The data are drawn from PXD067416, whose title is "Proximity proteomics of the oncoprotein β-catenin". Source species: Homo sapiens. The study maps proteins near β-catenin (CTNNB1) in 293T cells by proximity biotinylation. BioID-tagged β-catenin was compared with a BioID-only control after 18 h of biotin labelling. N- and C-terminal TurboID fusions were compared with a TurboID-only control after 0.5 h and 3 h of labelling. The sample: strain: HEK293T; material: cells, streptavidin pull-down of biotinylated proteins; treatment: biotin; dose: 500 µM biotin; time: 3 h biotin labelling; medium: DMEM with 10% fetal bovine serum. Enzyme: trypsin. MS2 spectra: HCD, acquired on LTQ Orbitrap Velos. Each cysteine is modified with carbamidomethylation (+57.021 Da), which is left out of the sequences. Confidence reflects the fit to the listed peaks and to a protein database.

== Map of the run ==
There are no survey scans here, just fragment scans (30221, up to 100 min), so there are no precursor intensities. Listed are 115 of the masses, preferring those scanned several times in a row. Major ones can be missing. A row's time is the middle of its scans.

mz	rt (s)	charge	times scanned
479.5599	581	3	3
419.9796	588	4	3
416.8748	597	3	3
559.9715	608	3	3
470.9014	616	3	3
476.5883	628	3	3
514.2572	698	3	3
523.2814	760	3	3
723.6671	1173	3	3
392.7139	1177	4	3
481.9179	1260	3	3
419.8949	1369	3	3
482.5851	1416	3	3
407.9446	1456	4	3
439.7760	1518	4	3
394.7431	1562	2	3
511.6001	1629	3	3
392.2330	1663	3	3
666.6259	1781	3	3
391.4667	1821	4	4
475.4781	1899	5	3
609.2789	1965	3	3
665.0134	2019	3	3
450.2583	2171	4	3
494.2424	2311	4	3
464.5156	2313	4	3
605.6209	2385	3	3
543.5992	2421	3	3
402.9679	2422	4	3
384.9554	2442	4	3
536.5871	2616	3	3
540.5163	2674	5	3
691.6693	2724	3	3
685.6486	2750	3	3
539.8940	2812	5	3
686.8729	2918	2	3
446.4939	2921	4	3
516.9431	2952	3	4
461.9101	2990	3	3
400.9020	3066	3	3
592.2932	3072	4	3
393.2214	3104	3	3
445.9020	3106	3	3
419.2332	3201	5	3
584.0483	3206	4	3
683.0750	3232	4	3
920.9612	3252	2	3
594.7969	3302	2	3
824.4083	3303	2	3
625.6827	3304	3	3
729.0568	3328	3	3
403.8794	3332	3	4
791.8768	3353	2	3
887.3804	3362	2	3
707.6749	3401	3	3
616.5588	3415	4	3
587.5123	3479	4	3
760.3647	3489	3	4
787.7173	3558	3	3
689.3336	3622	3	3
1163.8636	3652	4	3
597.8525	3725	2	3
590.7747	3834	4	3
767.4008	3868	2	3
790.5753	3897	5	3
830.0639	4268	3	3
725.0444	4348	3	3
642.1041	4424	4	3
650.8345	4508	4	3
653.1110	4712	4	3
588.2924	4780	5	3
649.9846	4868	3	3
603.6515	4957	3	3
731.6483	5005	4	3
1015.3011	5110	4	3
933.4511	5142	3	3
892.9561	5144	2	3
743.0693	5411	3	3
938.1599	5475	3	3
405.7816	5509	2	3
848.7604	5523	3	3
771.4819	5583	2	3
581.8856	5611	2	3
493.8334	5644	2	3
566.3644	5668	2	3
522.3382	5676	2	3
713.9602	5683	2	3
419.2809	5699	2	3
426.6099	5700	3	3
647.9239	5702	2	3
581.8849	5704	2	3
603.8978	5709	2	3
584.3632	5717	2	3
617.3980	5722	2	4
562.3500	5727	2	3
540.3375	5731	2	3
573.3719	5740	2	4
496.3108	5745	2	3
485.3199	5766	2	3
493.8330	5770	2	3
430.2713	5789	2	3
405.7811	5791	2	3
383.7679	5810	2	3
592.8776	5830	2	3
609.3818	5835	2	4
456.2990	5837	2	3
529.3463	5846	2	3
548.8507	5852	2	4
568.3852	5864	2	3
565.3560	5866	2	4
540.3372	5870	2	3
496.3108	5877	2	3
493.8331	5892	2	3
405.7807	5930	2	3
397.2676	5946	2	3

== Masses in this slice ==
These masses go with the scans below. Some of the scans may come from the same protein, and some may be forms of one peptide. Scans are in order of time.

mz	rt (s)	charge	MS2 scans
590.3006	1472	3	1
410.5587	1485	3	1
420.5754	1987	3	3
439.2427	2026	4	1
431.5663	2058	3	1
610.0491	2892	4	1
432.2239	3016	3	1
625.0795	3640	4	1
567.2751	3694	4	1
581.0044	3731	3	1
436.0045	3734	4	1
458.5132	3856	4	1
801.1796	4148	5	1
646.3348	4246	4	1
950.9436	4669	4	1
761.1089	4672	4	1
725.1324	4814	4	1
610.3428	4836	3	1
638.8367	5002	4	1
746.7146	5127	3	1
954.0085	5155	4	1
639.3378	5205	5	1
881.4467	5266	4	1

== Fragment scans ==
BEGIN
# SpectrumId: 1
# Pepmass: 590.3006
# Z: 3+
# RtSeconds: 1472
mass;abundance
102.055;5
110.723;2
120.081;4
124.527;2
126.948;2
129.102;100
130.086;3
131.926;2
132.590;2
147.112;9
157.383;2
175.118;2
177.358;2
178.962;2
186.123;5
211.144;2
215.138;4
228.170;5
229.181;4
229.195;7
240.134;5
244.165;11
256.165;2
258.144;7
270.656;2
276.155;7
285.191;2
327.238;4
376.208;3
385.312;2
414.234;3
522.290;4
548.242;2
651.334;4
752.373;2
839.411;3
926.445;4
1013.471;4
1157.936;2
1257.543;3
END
Annotation: 102.055 is immonium E | 120.081 is immonium F | 129.102 is y_1-H2O | 130.086 is y_1-NH3 | 147.112 is y_1 | 211.144 is b_2-NH3 | 228.170 is b_2 | 258.144 is y_2-H2O | 276.155 is y_2 | 285.191 is int. KVG | 327.238 is b_3 | 414.234 is int. VGKE | 522.290 is y_4 | 651.334 is y_5 | 752.373 is y_6 | 839.411 is y_7 | 926.445 is y_8 | 1013.471 is y_9 | 1257.543 is y_11
Shortlist:
  VKVGKEDSSSTEFVEK: 0.99

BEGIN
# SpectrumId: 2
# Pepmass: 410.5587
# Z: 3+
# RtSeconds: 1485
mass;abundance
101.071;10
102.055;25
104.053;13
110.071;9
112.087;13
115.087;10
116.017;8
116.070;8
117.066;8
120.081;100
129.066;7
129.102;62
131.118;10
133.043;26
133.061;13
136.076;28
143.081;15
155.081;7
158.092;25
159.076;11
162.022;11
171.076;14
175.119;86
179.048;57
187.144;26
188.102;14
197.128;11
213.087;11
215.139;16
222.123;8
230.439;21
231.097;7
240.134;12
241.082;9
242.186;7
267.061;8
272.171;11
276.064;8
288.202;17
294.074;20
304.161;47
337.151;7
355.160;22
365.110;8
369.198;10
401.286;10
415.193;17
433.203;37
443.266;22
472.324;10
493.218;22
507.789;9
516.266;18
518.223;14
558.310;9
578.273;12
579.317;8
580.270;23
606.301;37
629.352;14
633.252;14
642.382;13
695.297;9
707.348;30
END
Annotation: 102.055 is immonium E | 112.087 is immonium R-NH3 | 158.092 is y_1-NH3 | 175.119 is y_1 | 188.102 is a_2 | 288.202 is y_2 | 401.286 is y_3 | 415.193 is b_8^2 | 443.266 is y_8^2 | 472.324 is y_4 | 507.789 is y_9^2 | 558.310 is y_10^2
Shortlist:
  NTEAARDAILR: 0.99

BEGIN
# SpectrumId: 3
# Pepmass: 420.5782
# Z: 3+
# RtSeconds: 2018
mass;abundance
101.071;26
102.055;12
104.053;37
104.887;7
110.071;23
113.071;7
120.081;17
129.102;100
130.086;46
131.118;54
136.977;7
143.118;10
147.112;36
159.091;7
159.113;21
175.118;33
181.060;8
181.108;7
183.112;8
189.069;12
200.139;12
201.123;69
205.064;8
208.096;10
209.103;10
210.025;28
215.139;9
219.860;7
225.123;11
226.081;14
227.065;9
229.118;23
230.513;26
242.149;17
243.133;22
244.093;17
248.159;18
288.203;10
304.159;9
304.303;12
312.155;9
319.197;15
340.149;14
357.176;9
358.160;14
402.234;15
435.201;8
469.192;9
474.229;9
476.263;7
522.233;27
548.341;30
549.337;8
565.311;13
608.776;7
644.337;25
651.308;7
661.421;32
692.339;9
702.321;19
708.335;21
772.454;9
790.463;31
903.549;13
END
Annotation: 101.071 is immonium Q | 102.055 is immonium E | 129.102 is y_1-H2O | 130.086 is y_1-NH3 | 147.112 is y_1 | 225.123 is b_2-NH3 | 242.149 is b_2 | 248.159 is y_2 | 319.197 is y_3 | 340.149 is b_3-NH3 | 357.176 is b_3 | 358.160 is int. DLE | 402.234 is y_4-H2O | 548.341 is y_5 | 565.311 is y_10-NH3^2 | 661.421 is y_6 | 772.454 is y_7-H2O | 790.463 is y_7 | 903.549 is y_8
Shortlist:
  LQDLELKTATK: 0.99

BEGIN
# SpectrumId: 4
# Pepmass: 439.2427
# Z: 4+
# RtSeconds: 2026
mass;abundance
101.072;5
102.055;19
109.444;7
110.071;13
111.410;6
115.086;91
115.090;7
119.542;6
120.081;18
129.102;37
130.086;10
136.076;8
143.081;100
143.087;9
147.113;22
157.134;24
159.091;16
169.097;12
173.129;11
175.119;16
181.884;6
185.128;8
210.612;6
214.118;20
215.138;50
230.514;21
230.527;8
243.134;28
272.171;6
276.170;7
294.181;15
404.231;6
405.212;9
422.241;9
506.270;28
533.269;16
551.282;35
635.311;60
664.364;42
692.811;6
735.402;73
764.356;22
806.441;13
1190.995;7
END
Annotation: 101.072 is immonium Q | 102.055 is immonium E | 115.086 is a_2 | 129.102 is y_1-H2O | 130.086 is y_1-NH3 | 143.081 is b_2 | 147.113 is y_1 | 157.134 is int. AL-CO | 159.091 is immonium W | 169.097 is int. AP | 185.128 is int. AL | 214.118 is b_3 | 215.138 is int. LE-CO | 243.134 is int. LE | 664.364 is y_12^2 | 735.402 is y_14^2 | 806.441 is y_16^2
Shortlist:
  AAAAAAALESWQAAAPRK: 0.90

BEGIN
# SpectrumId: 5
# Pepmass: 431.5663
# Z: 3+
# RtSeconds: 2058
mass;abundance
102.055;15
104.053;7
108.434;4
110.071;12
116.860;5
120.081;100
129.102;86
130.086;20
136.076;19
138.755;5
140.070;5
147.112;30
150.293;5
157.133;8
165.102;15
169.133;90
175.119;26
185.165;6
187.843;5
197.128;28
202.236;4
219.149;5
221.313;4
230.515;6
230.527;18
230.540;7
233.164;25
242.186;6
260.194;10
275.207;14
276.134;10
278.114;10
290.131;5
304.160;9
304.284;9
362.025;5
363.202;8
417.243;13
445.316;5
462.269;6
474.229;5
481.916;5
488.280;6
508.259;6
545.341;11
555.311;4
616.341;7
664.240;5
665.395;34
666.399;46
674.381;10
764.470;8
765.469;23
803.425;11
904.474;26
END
Annotation: 102.055 is immonium E | 120.081 is immonium F | 175.119 is y_1 | 233.164 is a_2 | 304.160 is y_2 | 417.243 is y_3 | 508.259 is y_8-NH3^2 | 545.341 is y_4 | 674.381 is y_5 | 803.425 is y_6 | 904.474 is y_7
Shortlist:
  LFQTEEKIER: 0.99

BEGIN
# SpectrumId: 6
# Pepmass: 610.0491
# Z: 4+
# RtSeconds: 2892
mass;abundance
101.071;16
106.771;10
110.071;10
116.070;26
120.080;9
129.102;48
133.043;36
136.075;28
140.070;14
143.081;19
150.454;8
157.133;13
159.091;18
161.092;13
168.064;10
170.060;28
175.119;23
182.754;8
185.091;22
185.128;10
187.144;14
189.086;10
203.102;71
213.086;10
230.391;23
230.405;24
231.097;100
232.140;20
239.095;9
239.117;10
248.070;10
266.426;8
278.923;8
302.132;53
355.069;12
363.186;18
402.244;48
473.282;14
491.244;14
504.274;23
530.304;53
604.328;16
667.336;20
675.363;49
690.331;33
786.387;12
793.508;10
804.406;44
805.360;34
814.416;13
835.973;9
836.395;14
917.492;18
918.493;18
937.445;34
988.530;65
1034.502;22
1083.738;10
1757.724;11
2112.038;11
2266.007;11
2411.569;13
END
Annotation: 120.080 is immonium F | 133.043 is immonium C(cam) | 175.119 is y_1 | 232.140 is y_2 | 402.244 is y_4 | 473.282 is y_5 | 530.304 is y_6 | 690.331 is y_7 | 805.360 is y_8 | 814.416 is b_7
Shortlist:
  FLREGPNKTGTSCALDCGAGIGR: 0.90

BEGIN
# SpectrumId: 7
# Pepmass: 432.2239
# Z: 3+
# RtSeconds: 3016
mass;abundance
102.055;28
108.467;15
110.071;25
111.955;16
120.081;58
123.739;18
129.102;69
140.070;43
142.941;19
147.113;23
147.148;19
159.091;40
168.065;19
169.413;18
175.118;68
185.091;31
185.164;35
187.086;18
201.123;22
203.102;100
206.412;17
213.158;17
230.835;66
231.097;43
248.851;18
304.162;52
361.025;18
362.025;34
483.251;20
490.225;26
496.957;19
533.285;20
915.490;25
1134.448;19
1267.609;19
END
Annotation: 102.055 is immonium E | 129.102 is y_1-H2O | 147.113 is y_1 | 185.091 is b_2-H2O | 203.102 is b_2
Shortlist:
  TTTTNSKREEK: 0.60
  another sequence or form: 0.40

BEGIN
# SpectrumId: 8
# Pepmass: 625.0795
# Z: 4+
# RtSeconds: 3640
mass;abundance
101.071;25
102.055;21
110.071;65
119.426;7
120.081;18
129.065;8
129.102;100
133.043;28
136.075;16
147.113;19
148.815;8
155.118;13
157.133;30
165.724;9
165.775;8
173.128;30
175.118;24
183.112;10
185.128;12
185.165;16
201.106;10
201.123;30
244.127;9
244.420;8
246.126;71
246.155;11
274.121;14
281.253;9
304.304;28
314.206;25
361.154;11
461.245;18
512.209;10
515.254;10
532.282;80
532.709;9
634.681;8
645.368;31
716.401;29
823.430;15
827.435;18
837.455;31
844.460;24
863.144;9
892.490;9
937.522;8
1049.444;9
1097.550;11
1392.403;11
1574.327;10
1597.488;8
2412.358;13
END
Annotation: 101.071 is immonium Q | 102.055 is immonium E | 110.071 is immonium H | 133.043 is a_1 | 157.133 is int. AI-CO | 173.128 is int. LS-CO | 175.118 is y_1 | 183.112 is int. LS-H2O | 185.128 is int. AI | 201.123 is int. LS | 246.126 is a_2 | 246.155 is y_2 | 274.121 is b_2 | 361.154 is b_3 | 461.245 is y_4 | 515.254 is y_5-NH3 | 532.282 is y_5 | 645.368 is y_6 | 716.401 is y_7 | 827.435 is y_8-NH3 | 844.460 is y_8
Shortlist:
  CLSSEHAVIVKEQTAQAIANTAR: 0.90

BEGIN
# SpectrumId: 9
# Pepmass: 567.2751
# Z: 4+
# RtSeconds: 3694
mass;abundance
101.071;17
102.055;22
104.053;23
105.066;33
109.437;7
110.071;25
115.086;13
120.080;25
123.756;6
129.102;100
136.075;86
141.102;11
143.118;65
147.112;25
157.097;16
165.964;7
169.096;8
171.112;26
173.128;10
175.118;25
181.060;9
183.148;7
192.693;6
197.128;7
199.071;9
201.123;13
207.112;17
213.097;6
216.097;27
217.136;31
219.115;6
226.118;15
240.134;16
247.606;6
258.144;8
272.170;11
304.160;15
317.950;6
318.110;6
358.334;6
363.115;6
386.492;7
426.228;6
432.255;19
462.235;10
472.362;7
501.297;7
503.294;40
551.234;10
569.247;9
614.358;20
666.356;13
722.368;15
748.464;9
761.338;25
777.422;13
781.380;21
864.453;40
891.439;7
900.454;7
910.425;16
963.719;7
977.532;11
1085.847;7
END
Annotation: 101.071 is immonium Q | 102.055 is immonium E | 104.053 is immonium M | 136.075 is immonium Y | 175.118 is y_1 | 199.071 is b_2-NH3 | 216.097 is b_2 | 304.160 is y_2 | 318.110 is int. MDA | 432.255 is y_3 | 503.294 is y_4 | 666.356 is y_5 | 781.380 is y_6 | 910.425 is y_7
Shortlist:
  SQEKPREIMDAAEDYAKER: 0.90

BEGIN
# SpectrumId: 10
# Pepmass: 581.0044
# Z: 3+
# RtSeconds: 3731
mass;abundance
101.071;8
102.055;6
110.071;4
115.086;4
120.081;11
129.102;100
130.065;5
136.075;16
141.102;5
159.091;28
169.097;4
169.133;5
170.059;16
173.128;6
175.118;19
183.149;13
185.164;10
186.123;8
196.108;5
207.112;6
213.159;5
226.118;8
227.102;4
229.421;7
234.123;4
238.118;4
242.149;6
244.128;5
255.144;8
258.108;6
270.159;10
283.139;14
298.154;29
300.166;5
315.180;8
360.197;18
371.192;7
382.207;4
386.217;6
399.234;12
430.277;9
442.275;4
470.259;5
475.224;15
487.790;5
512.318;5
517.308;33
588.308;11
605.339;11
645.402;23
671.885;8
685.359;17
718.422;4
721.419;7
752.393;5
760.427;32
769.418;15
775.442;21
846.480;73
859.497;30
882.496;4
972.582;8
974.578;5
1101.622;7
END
Annotation: 101.071 is immonium Q | 102.055 is immonium E | 175.118 is y_1 | 226.118 is int. SGV-H2O | 244.128 is int. SGV | 283.139 is b_3-NH3 | 300.166 is b_3 | 371.192 is int. IQE | 382.207 is b_4-NH3 | 399.234 is b_4 | 430.277 is y_4 | 470.259 is int. VIQE | 512.318 is b_5 | 517.308 is y_5 | 645.402 is y_6 | 671.885 is y_12^2 | 721.419 is y_13^2 | 752.393 is b_7-NH3 | 760.427 is y_7 | 769.418 is b_7 | 859.497 is y_8 | 882.496 is b_8 | 972.582 is y_9 | 1101.622 is y_10
Shortlist:
  NGKVIQEIVDKSGVVR: 0.99
Likely co-fragmented peptide: WKAGLYGLPR (2+, m/z 580.83): 315.180 is b_2 | 386.217 is b_3 | 442.275 is y_4 | 605.339 is y_5 | 718.422 is y_6 | 775.442 is y_7 | 846.480 is y_8 | 974.578 is y_9

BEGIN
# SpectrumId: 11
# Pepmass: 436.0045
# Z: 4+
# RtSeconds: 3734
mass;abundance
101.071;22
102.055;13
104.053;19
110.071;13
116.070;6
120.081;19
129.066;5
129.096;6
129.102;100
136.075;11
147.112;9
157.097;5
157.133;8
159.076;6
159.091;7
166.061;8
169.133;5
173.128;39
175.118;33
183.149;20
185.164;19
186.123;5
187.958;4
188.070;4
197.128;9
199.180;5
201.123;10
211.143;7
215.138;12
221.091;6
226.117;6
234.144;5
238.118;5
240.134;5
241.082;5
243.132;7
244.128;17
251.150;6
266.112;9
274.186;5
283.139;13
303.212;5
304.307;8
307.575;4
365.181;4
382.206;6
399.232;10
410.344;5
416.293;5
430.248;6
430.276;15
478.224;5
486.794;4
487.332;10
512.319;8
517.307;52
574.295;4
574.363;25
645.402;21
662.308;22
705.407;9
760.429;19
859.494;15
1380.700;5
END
Same neutral mass as scan 10, at another charge and at about the same time. Shared peaks include that scan's b_4, b_5, y_1, y_4, y_5, y_6, y_7 and y_8.
Annotation: 101.071 is immonium Q | 102.055 is immonium E | 175.118 is y_1 | 226.117 is int. SGV-H2O | 244.128 is int. SGV | 274.186 is y_2 | 283.139 is b_3-NH3 | 382.206 is b_4-NH3 | 399.232 is b_4 | 430.248 is y_8^2 | 430.276 is y_4 | 486.794 is y_9^2 | 512.319 is b_5 | 517.307 is y_5 | 645.402 is y_6 | 760.429 is y_7 | 859.494 is y_8
Shortlist:
  NGKVIQEIVDKSGVVR: 0.99

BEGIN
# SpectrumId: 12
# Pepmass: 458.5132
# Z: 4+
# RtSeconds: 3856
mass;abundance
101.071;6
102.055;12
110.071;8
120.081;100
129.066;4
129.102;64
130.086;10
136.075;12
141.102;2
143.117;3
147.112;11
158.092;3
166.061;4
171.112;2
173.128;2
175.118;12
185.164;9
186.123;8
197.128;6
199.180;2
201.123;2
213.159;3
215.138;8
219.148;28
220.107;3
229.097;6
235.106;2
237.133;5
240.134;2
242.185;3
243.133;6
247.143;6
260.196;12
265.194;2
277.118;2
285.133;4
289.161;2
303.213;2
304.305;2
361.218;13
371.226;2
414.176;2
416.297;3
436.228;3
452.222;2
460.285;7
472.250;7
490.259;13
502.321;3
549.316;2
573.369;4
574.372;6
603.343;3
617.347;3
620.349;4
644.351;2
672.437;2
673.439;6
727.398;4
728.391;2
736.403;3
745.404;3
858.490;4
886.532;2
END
Annotation: 101.071 is immonium Q | 102.055 is immonium E | 120.081 is immonium F | 129.102 is y_1-H2O | 130.086 is y_1-NH3 | 147.112 is y_1 | 219.148 is a_2 | 242.185 is y_2-H2O | 247.143 is b_2 | 260.196 is y_2 | 371.226 is y_3-H2O | 502.321 is y_4 | 549.316 is y_9-H2O^2 | 617.347 is y_5 | 727.398 is y_6-H2O | 736.403 is y_13^2 | 745.404 is y_6 | 858.490 is y_7
Shortlist:
  FVIGKNGEKLQDLELK: 0.99

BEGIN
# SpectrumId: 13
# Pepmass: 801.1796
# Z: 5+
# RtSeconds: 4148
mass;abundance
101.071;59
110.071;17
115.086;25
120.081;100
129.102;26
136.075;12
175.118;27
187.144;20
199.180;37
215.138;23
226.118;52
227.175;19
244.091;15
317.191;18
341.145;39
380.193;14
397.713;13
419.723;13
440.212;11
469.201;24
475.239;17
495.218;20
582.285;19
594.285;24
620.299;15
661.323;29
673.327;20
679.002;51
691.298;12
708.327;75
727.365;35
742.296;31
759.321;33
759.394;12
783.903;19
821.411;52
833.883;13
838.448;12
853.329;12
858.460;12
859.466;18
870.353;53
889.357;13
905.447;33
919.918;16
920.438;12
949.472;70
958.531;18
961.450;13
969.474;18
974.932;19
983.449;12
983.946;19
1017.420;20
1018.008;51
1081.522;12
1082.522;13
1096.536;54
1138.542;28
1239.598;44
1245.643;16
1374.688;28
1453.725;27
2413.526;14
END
Annotation: 101.071 is immonium Q | 110.071 is immonium H | 120.081 is immonium F | 136.075 is immonium Y | 175.118 is y_1 | 215.138 is a_2 | 226.118 is int. QP | 244.091 is int. N[Deamidated]Q | 317.191 is y_3 | 341.145 is int. N[Deamidated]QP | 380.193 is b_3 | 469.201 is int. N[Deamidated]QPQ | 475.239 is b_8^2 | 495.218 is b_4 | 582.285 is int. PQDQI | 594.285 is b_5 | 620.299 is y_11^2 | 661.323 is y_6 | 679.002 is y_18^3 | 691.298 is b_6-NH3 | 708.327 is b_6 | 727.365 is y_13^2 | 783.903 is y_14^2 | 821.411 is b_7 | 833.883 is b_14^2 | 905.447 is y_16^2 | 919.918 is b_16^2 | 949.472 is b_8 | 969.474 is y_17^2 | 974.932 is b_17-H2O^2 | 983.946 is b_17^2 | 1018.008 is y_18^2 | 1081.522 is y_9 | 1082.522 is y_9 isotope | 1096.536 is b_9 | 1138.542 is y_10 | 1239.598 is y_11 | 1453.725 is y_13
Shortlist:
  LEHDVNIQFPDKDDGN[Deamidated]QPQDQITITGYEKNTEAAR picked at isotope +1: 0.40
  LEHDVNIQFPDKDDGNQPQDQITITGYEKNTEAAR picked at isotope +2: 0.35
  LEHDVNIQFPDKDDGNQ[Deamidated]PQDQITITGYEKNTEAAR picked at isotope +1: 0.15
A deamidated peptide is hard to tell from a heavier isotope of the unmodified one.

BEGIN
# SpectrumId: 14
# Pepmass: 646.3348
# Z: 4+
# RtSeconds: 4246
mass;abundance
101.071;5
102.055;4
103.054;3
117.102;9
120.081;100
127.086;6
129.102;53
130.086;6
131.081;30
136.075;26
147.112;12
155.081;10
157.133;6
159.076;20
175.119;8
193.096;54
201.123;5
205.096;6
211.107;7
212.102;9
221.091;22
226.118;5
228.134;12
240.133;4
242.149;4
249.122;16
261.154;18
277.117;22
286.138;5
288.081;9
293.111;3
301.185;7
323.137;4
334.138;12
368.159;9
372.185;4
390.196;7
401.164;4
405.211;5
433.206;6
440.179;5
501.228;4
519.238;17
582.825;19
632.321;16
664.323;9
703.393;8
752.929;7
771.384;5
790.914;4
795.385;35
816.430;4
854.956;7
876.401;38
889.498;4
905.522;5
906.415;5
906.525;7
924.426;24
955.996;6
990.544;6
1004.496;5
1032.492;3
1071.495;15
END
Annotation: 102.055 is immonium E | 120.081 is immonium F | 131.081 is a_2 | 159.076 is b_2 | 175.119 is y_1 | 242.149 is int. ALG | 286.138 is int. LGD | 288.081 is int. GDD | 401.164 is int. LGDD | 405.211 is y_3 | 664.323 is y_6 | 816.430 is y_14-H2O^2 | 876.401 is y_8 | 955.996 is y_16^2 | 1004.496 is y_9
Shortlist:
  SALGDDINFEKIFKKPDSTATER: 0.90

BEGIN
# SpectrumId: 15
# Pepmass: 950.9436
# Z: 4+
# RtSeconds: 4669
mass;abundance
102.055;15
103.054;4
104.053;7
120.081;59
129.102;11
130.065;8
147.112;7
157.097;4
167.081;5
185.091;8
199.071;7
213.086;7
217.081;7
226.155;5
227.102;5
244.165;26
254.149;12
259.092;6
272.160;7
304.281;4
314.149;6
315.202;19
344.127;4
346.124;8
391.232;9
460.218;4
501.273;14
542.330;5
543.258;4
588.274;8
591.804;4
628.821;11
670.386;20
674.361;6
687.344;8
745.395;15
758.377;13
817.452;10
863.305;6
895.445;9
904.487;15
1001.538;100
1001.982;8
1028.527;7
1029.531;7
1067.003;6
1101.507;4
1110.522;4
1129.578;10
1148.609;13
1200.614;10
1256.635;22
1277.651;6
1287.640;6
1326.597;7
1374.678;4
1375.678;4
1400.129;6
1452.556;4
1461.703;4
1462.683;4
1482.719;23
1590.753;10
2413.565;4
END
Annotation: 102.055 is immonium E | 104.053 is immonium M | 120.081 is immonium F | 129.102 is y_1-H2O | 147.112 is y_1 | 157.097 is int. PS-CO | 167.081 is int. PS-H2O | 185.091 is int. PS | 199.071 is int. SE-H2O | 213.086 is int. PD | 217.081 is int. SE | 226.155 is y_2-H2O | 244.165 is y_2 | 259.092 is int. EE | 315.202 is y_3 | 344.127 is int. PDM | 346.124 is int. SEE | 460.218 is int. PSFGA | 501.273 is y_10^2 | 542.330 is y_5 | 543.258 is int. PWTAS | 588.274 is int. PSFGAQ | 591.804 is b_11-H2O^2 | 670.386 is y_7 | 674.361 is b_6 | 745.395 is b_7 | 817.452 is y_8 | 895.445 is b_17^2 | 904.487 is y_9 | 1001.538 is y_10 | 1028.527 is b_9 | 1029.531 is b_9 isotope | 1067.003 is b_20^2 | 1101.507 is b_21-H2O^2 | 1110.522 is b_21^2 | 1129.578 is b_10 | 1148.609 is y_11 | 1200.614 is b_11 | 1277.651 is y_12 | 1287.640 is b_12 | 1326.597 is b_25^2 | 1374.678 is b_13 | 1375.678 is b_13 isotope | 1400.129 is b_26^2 | 1461.703 is b_14 | 1590.753 is b_15
Shortlist:
  GFVVRDAPWTASSSEKAPDMSSSEEFPSFGAQVAPK picked at isotope +1: 0.98

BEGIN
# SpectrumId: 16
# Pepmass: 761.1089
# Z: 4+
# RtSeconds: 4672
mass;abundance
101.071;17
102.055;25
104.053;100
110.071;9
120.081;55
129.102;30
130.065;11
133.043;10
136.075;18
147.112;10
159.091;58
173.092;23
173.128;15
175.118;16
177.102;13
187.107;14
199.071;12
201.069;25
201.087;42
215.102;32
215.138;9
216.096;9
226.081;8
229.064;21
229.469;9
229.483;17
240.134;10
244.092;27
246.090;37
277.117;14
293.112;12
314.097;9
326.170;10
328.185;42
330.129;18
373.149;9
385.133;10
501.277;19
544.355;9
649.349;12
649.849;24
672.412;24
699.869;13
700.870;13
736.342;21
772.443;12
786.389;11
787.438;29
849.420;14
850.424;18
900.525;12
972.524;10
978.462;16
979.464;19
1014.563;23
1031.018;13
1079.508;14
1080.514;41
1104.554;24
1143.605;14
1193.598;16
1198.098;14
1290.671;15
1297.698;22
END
Annotation: 101.071 is immonium Q | 102.055 is immonium E | 104.053 is immonium M | 120.081 is immonium F | 129.102 is y_1-H2O | 147.112 is y_1 | 159.091 is immonium W | 229.064 is b_2-NH3 | 246.090 is b_2 | 373.149 is int. DAW | 544.355 is y_4 | 672.412 is y_5 | 700.870 is y_11-H2O^2 | 787.438 is y_6 | 900.525 is y_7 | 1014.563 is y_8 | 1031.018 is y_16^2 | 1104.554 is y_17^2 | 1143.605 is y_9 | 1290.671 is y_10
Shortlist:
  MNESDAWFEEKQQQFENLDQQLRK: 0.90

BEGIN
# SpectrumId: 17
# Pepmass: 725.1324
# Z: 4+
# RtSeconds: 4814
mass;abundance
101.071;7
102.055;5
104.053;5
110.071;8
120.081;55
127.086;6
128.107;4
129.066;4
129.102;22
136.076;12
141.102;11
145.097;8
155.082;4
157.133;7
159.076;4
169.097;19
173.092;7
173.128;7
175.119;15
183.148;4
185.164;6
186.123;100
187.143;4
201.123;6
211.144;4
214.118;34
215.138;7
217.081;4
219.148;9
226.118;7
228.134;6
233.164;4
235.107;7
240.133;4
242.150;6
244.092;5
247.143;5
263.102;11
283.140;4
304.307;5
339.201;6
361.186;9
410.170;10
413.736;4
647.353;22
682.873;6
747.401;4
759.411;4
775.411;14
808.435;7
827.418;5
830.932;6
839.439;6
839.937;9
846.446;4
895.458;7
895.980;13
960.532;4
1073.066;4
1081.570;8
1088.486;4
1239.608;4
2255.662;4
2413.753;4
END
Annotation: 101.071 is immonium Q | 102.055 is immonium E | 120.081 is immonium F | 127.086 is int. PG-CO | 129.066 is int. GA | 141.102 is int. AP-CO | 155.082 is int. PG | 169.097 is int. AP | 175.119 is y_1 | 186.123 is a_2 | 214.118 is b_2 | 219.148 is int. VF-CO | 226.118 is int. APG | 228.134 is int. LN | 235.107 is int. FD-CO | 240.133 is int. AAP | 242.150 is int. LQ | 244.092 is int. NE | 247.143 is int. VF | 263.102 is int. FD | 339.201 is int. PGAL | 361.186 is b_3 | 410.170 is int. FDF | 413.736 is y_9^2 | 647.353 is y_14^2 | 682.873 is y_15^2 | 775.411 is y_17^2 | 830.932 is y_18-NH3^2 | 839.439 is y_18^2 | 839.937 is y_18^2 isotope | 846.446 is y_25^3 | 895.458 is y_26^3 | 895.980 is y_19^2 | 1073.066 is y_22-NH3^2 | 1081.570 is y_22^2
Shortlist:
  NVFDFLNEKLQGQAPGALEAGAAPAGRR: 0.90

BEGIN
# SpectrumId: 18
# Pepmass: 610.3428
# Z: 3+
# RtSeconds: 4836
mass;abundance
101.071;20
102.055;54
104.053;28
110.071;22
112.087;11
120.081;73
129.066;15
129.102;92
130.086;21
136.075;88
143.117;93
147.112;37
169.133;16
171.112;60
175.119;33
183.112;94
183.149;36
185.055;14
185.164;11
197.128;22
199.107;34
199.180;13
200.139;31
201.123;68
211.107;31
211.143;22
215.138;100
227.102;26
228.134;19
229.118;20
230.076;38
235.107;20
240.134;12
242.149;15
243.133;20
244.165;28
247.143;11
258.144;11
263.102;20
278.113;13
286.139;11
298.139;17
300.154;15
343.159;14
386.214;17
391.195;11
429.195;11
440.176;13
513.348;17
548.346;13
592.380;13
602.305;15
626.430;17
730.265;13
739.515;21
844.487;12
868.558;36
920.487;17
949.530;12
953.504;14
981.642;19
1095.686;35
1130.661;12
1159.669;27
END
Annotation: 102.055 is a_1 | 112.087 is immonium R-NH3 | 129.102 is y_1-H2O | 130.086 is y_1-NH3 | 136.075 is immonium Y | 147.112 is y_1 | 201.123 is a_2 | 211.107 is b_2-H2O | 229.118 is b_2 | 244.165 is y_2 | 343.159 is int. DNL | 391.195 is int. NLY | 440.176 is b_4-H2O | 513.348 is y_4 | 548.346 is y_9^2 | 626.430 is y_5 | 739.515 is y_6 | 868.558 is y_7 | 981.642 is y_8 | 1095.686 is y_9
Shortlist:
  EVDNLYNIEILRLPK: 0.99

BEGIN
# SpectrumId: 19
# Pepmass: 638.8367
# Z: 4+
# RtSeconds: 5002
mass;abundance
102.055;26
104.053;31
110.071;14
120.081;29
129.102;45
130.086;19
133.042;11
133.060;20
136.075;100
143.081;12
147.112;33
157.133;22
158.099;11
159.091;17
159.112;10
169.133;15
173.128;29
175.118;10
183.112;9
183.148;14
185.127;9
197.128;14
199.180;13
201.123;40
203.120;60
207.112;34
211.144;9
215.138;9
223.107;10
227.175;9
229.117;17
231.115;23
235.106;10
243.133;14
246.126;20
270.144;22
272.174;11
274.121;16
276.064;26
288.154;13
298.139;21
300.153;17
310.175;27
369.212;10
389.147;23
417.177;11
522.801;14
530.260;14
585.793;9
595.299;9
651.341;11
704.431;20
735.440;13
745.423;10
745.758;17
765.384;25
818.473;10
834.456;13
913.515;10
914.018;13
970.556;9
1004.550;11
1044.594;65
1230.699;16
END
Annotation: 102.055 is immonium E | 104.053 is immonium M | 110.071 is immonium H | 120.081 is immonium F | 129.102 is y_1-H2O | 130.086 is y_1-NH3 | 136.075 is immonium Y | 147.112 is y_1 | 203.120 is a_2 | 231.115 is b_2 | 270.144 is int. SIS-H2O | 288.154 is int. SIS | 300.153 is int. ADL | 417.177 is b_4 | 522.801 is y_8^2 | 530.260 is b_5 | 834.456 is y_6 | 1044.594 is y_8 | 1230.699 is y_10
Shortlist:
  MVADLVENSYSISVPIFKQFHK: 0.90

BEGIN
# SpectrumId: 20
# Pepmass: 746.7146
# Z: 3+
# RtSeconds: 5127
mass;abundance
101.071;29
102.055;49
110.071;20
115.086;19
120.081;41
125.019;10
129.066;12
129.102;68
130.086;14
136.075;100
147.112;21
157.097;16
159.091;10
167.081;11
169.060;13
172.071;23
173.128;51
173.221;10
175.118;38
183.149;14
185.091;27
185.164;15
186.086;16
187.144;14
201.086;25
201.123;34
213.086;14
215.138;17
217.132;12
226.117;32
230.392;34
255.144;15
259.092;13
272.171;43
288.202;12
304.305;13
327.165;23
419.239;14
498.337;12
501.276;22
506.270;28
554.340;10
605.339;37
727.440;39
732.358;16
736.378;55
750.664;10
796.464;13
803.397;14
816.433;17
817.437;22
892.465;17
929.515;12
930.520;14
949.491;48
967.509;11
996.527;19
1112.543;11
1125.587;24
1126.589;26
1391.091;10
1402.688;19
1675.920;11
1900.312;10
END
Annotation: 101.071 is immonium Q | 102.055 is immonium E | 120.081 is immonium F | 136.075 is immonium Y | 169.060 is b_2-NH3 | 175.118 is y_1 | 186.086 is b_2 | 255.144 is y_2-NH3 | 272.171 is y_2 | 419.239 is y_3 | 506.270 is y_4 | 554.340 is b_5 | 605.339 is y_5 | 736.378 is y_6 | 796.464 is b_7 | 817.437 is y_7-H2O | 892.465 is y_8 | 949.491 is y_9 | 1112.543 is y_10 | 1125.587 is b_10 | 1126.589 is b_10 isotope | 1402.688 is b_13
Shortlist:
  GQVLREIAEEYGGVMVSFPR picked at isotope +1: 0.99

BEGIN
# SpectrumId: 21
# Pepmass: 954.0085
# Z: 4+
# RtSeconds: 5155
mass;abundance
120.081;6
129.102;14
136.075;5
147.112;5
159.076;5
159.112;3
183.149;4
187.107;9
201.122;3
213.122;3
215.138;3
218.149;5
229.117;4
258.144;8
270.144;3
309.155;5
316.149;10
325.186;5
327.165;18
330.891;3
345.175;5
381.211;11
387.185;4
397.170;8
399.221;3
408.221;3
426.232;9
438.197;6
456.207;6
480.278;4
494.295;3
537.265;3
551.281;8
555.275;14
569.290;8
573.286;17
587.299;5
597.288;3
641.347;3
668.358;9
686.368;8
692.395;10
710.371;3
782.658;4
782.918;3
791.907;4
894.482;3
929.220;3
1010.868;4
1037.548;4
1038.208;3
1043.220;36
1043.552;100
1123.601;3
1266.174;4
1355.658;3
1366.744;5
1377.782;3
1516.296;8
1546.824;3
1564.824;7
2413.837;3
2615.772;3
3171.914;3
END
Annotation: 129.102 is y_1-H2O | 136.075 is immonium Y | 147.112 is y_1 | 159.076 is b_2 | 201.122 is y_2-NH3 | 218.149 is y_2 | 258.144 is b_3 | 316.149 is int. SVE | 327.165 is b_4-H2O | 345.175 is b_4 | 381.211 is y_3 | 397.170 is int. PPSD | 426.232 is b_5-H2O | 480.278 is y_4 | 555.275 is b_6-H2O | 573.286 is b_6 | 597.288 is int. PPSDSI | 668.358 is b_7-H2O | 686.368 is b_7 | 710.371 is y_6 | 894.482 is y_8 | 1010.868 is y_28^3 | 1043.220 is y_29^3 | 1043.552 is y_29^3 isotope | 1266.174 is y_23^2
Shortlist:
  TGVSVEIPPSDSISETVILRGEPEKLGQALTEVYAK: 0.90

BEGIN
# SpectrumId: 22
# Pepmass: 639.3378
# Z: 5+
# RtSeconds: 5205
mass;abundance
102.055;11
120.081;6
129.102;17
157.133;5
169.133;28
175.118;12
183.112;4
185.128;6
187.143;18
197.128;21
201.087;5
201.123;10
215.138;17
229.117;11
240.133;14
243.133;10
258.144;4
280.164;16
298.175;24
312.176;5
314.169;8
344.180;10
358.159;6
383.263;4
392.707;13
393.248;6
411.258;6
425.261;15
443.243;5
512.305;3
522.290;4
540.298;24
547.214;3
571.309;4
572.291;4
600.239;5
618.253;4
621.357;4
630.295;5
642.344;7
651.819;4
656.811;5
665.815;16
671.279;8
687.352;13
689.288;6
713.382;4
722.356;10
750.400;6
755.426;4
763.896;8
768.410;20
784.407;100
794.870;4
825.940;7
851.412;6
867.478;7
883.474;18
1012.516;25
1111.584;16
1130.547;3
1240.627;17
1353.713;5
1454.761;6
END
Annotation: 102.055 is a_1 | 120.081 is immonium F | 157.133 is int. AL-CO | 169.133 is int. VP-CO | 175.118 is y_1 | 183.112 is int. VT-H2O | 185.128 is int. AL | 187.143 is int. TI-CO | 197.128 is int. VP | 201.087 is int. EA | 201.123 is int. VT | 215.138 is int. TI | 229.117 is int. EV | 240.133 is b_2-H2O | 243.133 is int. LE | 258.144 is b_2 | 280.164 is int. PVT-H2O | 298.175 is int. PVT | 312.176 is y_2 | 314.169 is int. EAL | 344.180 is y_5^2 | 358.159 is int. EVE | 392.707 is y_6^2 | 411.258 is int. PVTI | 425.261 is y_3 | 540.298 is int. PVTIE | 547.214 is b_4 | 600.239 is b_5-H2O | 618.253 is b_5 | 630.295 is b_11^2 | 656.811 is b_12-H2O^2 | 665.815 is b_12^2 | 671.279 is b_6-H2O | 687.352 is y_5 | 689.288 is b_6 | 722.356 is b_13^2 | 768.410 is y_13-H2O^2 | 784.407 is y_6 | 825.940 is y_14^2 | 883.474 is y_7 | 1012.516 is y_8 | 1111.584 is y_9 | 1130.547 is b_10 | 1240.627 is y_10 | 1353.713 is y_11 | 1454.761 is y_12
Shortlist:
  EKCEAAKEALEALVPVTIEVEVPFDLHR: 0.99

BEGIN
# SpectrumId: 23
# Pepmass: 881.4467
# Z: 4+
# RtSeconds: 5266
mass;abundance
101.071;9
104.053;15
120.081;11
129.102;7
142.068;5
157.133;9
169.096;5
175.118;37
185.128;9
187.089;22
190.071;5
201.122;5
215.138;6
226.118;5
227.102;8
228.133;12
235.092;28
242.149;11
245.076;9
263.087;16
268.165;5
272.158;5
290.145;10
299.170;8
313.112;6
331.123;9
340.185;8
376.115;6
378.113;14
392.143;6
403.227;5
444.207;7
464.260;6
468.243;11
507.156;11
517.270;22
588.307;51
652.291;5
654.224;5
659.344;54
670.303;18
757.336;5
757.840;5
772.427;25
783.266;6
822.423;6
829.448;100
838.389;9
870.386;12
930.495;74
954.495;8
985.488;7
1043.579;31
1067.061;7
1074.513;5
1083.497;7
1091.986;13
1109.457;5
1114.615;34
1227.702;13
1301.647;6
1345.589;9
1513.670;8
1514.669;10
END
Annotation: 101.071 is immonium Q | 104.053 is immonium M | 120.081 is immonium F | 157.133 is int. IA-CO | 169.096 is int. PA | 175.118 is y_1 | 185.128 is int. IA | 215.138 is int. IT | 227.102 is int. PE | 228.133 is int. NI | 235.092 is a_2 | 242.149 is int. LQ | 245.076 is b_2-H2O | 263.087 is b_2 | 268.165 is int. VPA | 272.158 is int. ITG | 290.145 is y_2 | 299.170 is int. ANL | 313.112 is int. QSD-H2O | 331.123 is int. QSD | 340.185 is int. PEL | 376.115 is int. MDE | 378.113 is b_3 | 392.143 is int. DEF | 403.227 is y_3 | 444.207 is int. LQSD | 464.260 is int. VNIH | 468.243 is int. PELQ | 507.156 is b_4 | 517.270 is y_4 | 588.307 is y_5 | 654.224 is b_5 | 659.344 is y_6 | 670.303 is int. PELQSD | 757.336 is b_13^2 | 757.840 is b_13^2 isotope | 772.427 is y_7 | 783.266 is b_6 | 829.448 is y_8 | 870.386 is b_15^2 | 930.495 is y_9 | 1043.579 is y_10 | 1091.986 is b_19^2 | 1109.457 is b_9 | 1114.615 is y_11 | 1227.702 is y_12 | 1345.589 is b_11 | 1513.670 is b_13 | 1514.669 is b_13 isotope
Shortlist:
  MMDEFEVNIHVPAPELQSDIIAITGLAANLDR: 0.99

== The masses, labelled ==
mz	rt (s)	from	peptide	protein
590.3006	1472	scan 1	VKVGKEDSSSTEFVEK	SNX2
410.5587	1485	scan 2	NTEAARDAILR	HDLBP
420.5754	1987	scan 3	LQDLELKTATK	HDLBP
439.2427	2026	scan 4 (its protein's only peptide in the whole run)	AAAAAAALESWQAAAPRK	SRRD (rests on one peptide)
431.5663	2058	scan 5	LFQTEEKIER	ZGPAT
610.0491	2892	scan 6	FLREGPNKTGTSCALDCGAGIGR	NTMT1
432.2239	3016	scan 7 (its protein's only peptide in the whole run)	TTTTNSKREEK (uncertain)	CD274, if the peptide is right (rests on one peptide)
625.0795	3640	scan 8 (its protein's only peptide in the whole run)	CLSSEHAVIVKEQTAQAIANTAR	USP28 (rests on one peptide)
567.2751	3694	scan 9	SQEKPREIMDAAEDYAKER	DARS1
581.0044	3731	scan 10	NGKVIQEIVDKSGVVR	FXR1 (or a close relative)
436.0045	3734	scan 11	NGKVIQEIVDKSGVVR	FXR1 (or a close relative)
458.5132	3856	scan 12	FVIGKNGEKLQDLELK	HDLBP
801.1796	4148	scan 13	LEHDVNIQFPDKDDGN[Deamidated]QPQDQITITGYEKNTEAAR picked at isotope +1 (uncertain)	HDLBP
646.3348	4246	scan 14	SALGDDINFEKIFKKPDSTATER	SRFBP1
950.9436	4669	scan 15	GFVVRDAPWTASSSEKAPDMSSSEEFPSFGAQVAPK picked at isotope +1	HDLBP
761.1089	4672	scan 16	MNESDAWFEEKQQQFENLDQQLRK	SNX2
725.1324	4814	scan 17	NVFDFLNEKLQGQAPGALEAGAAPAGRR	ZGPAT
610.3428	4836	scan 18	EVDNLYNIEILRLPK	CDCA8
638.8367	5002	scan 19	MVADLVENSYSISVPIFKQFHK	HDLBP
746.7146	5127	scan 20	GQVLREIAEEYGGVMVSFPR picked at isotope +1	HDLBP
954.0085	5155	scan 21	TGVSVEIPPSDSISETVILRGEPEKLGQALTEVYAK	HDLBP
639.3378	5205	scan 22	EKCEAAKEALEALVPVTIEVEVPFDLHR	HDLBP
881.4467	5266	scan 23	MMDEFEVNIHVPAPELQSDIIAITGLAANLDR	HDLBP

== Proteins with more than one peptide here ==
- Scans 1 and 16: 2 peptides of Sorting nexin-2 (SNX2, O60749). These scans cover residues 219-234 and 299-322 of its 519 residues.
- Scans 2, 3, 12, 13, 15, 19, 20, 21, 22 and 23: 10 peptides of Vigilin (HDLBP, Q00341). These scans cover residues 164-183, 325-360, 573-594, 820-839, 958-985, 998-1029, 1080-1119 and 1225-1260 of its 1268 residues.
- Scans 5 and 17: 2 peptides of Zinc finger CCCH-type with G patch domain-containing protein (ZGPAT, Q8N5A5). These scans cover residues 413-440 and 459-468 of its 531 residues.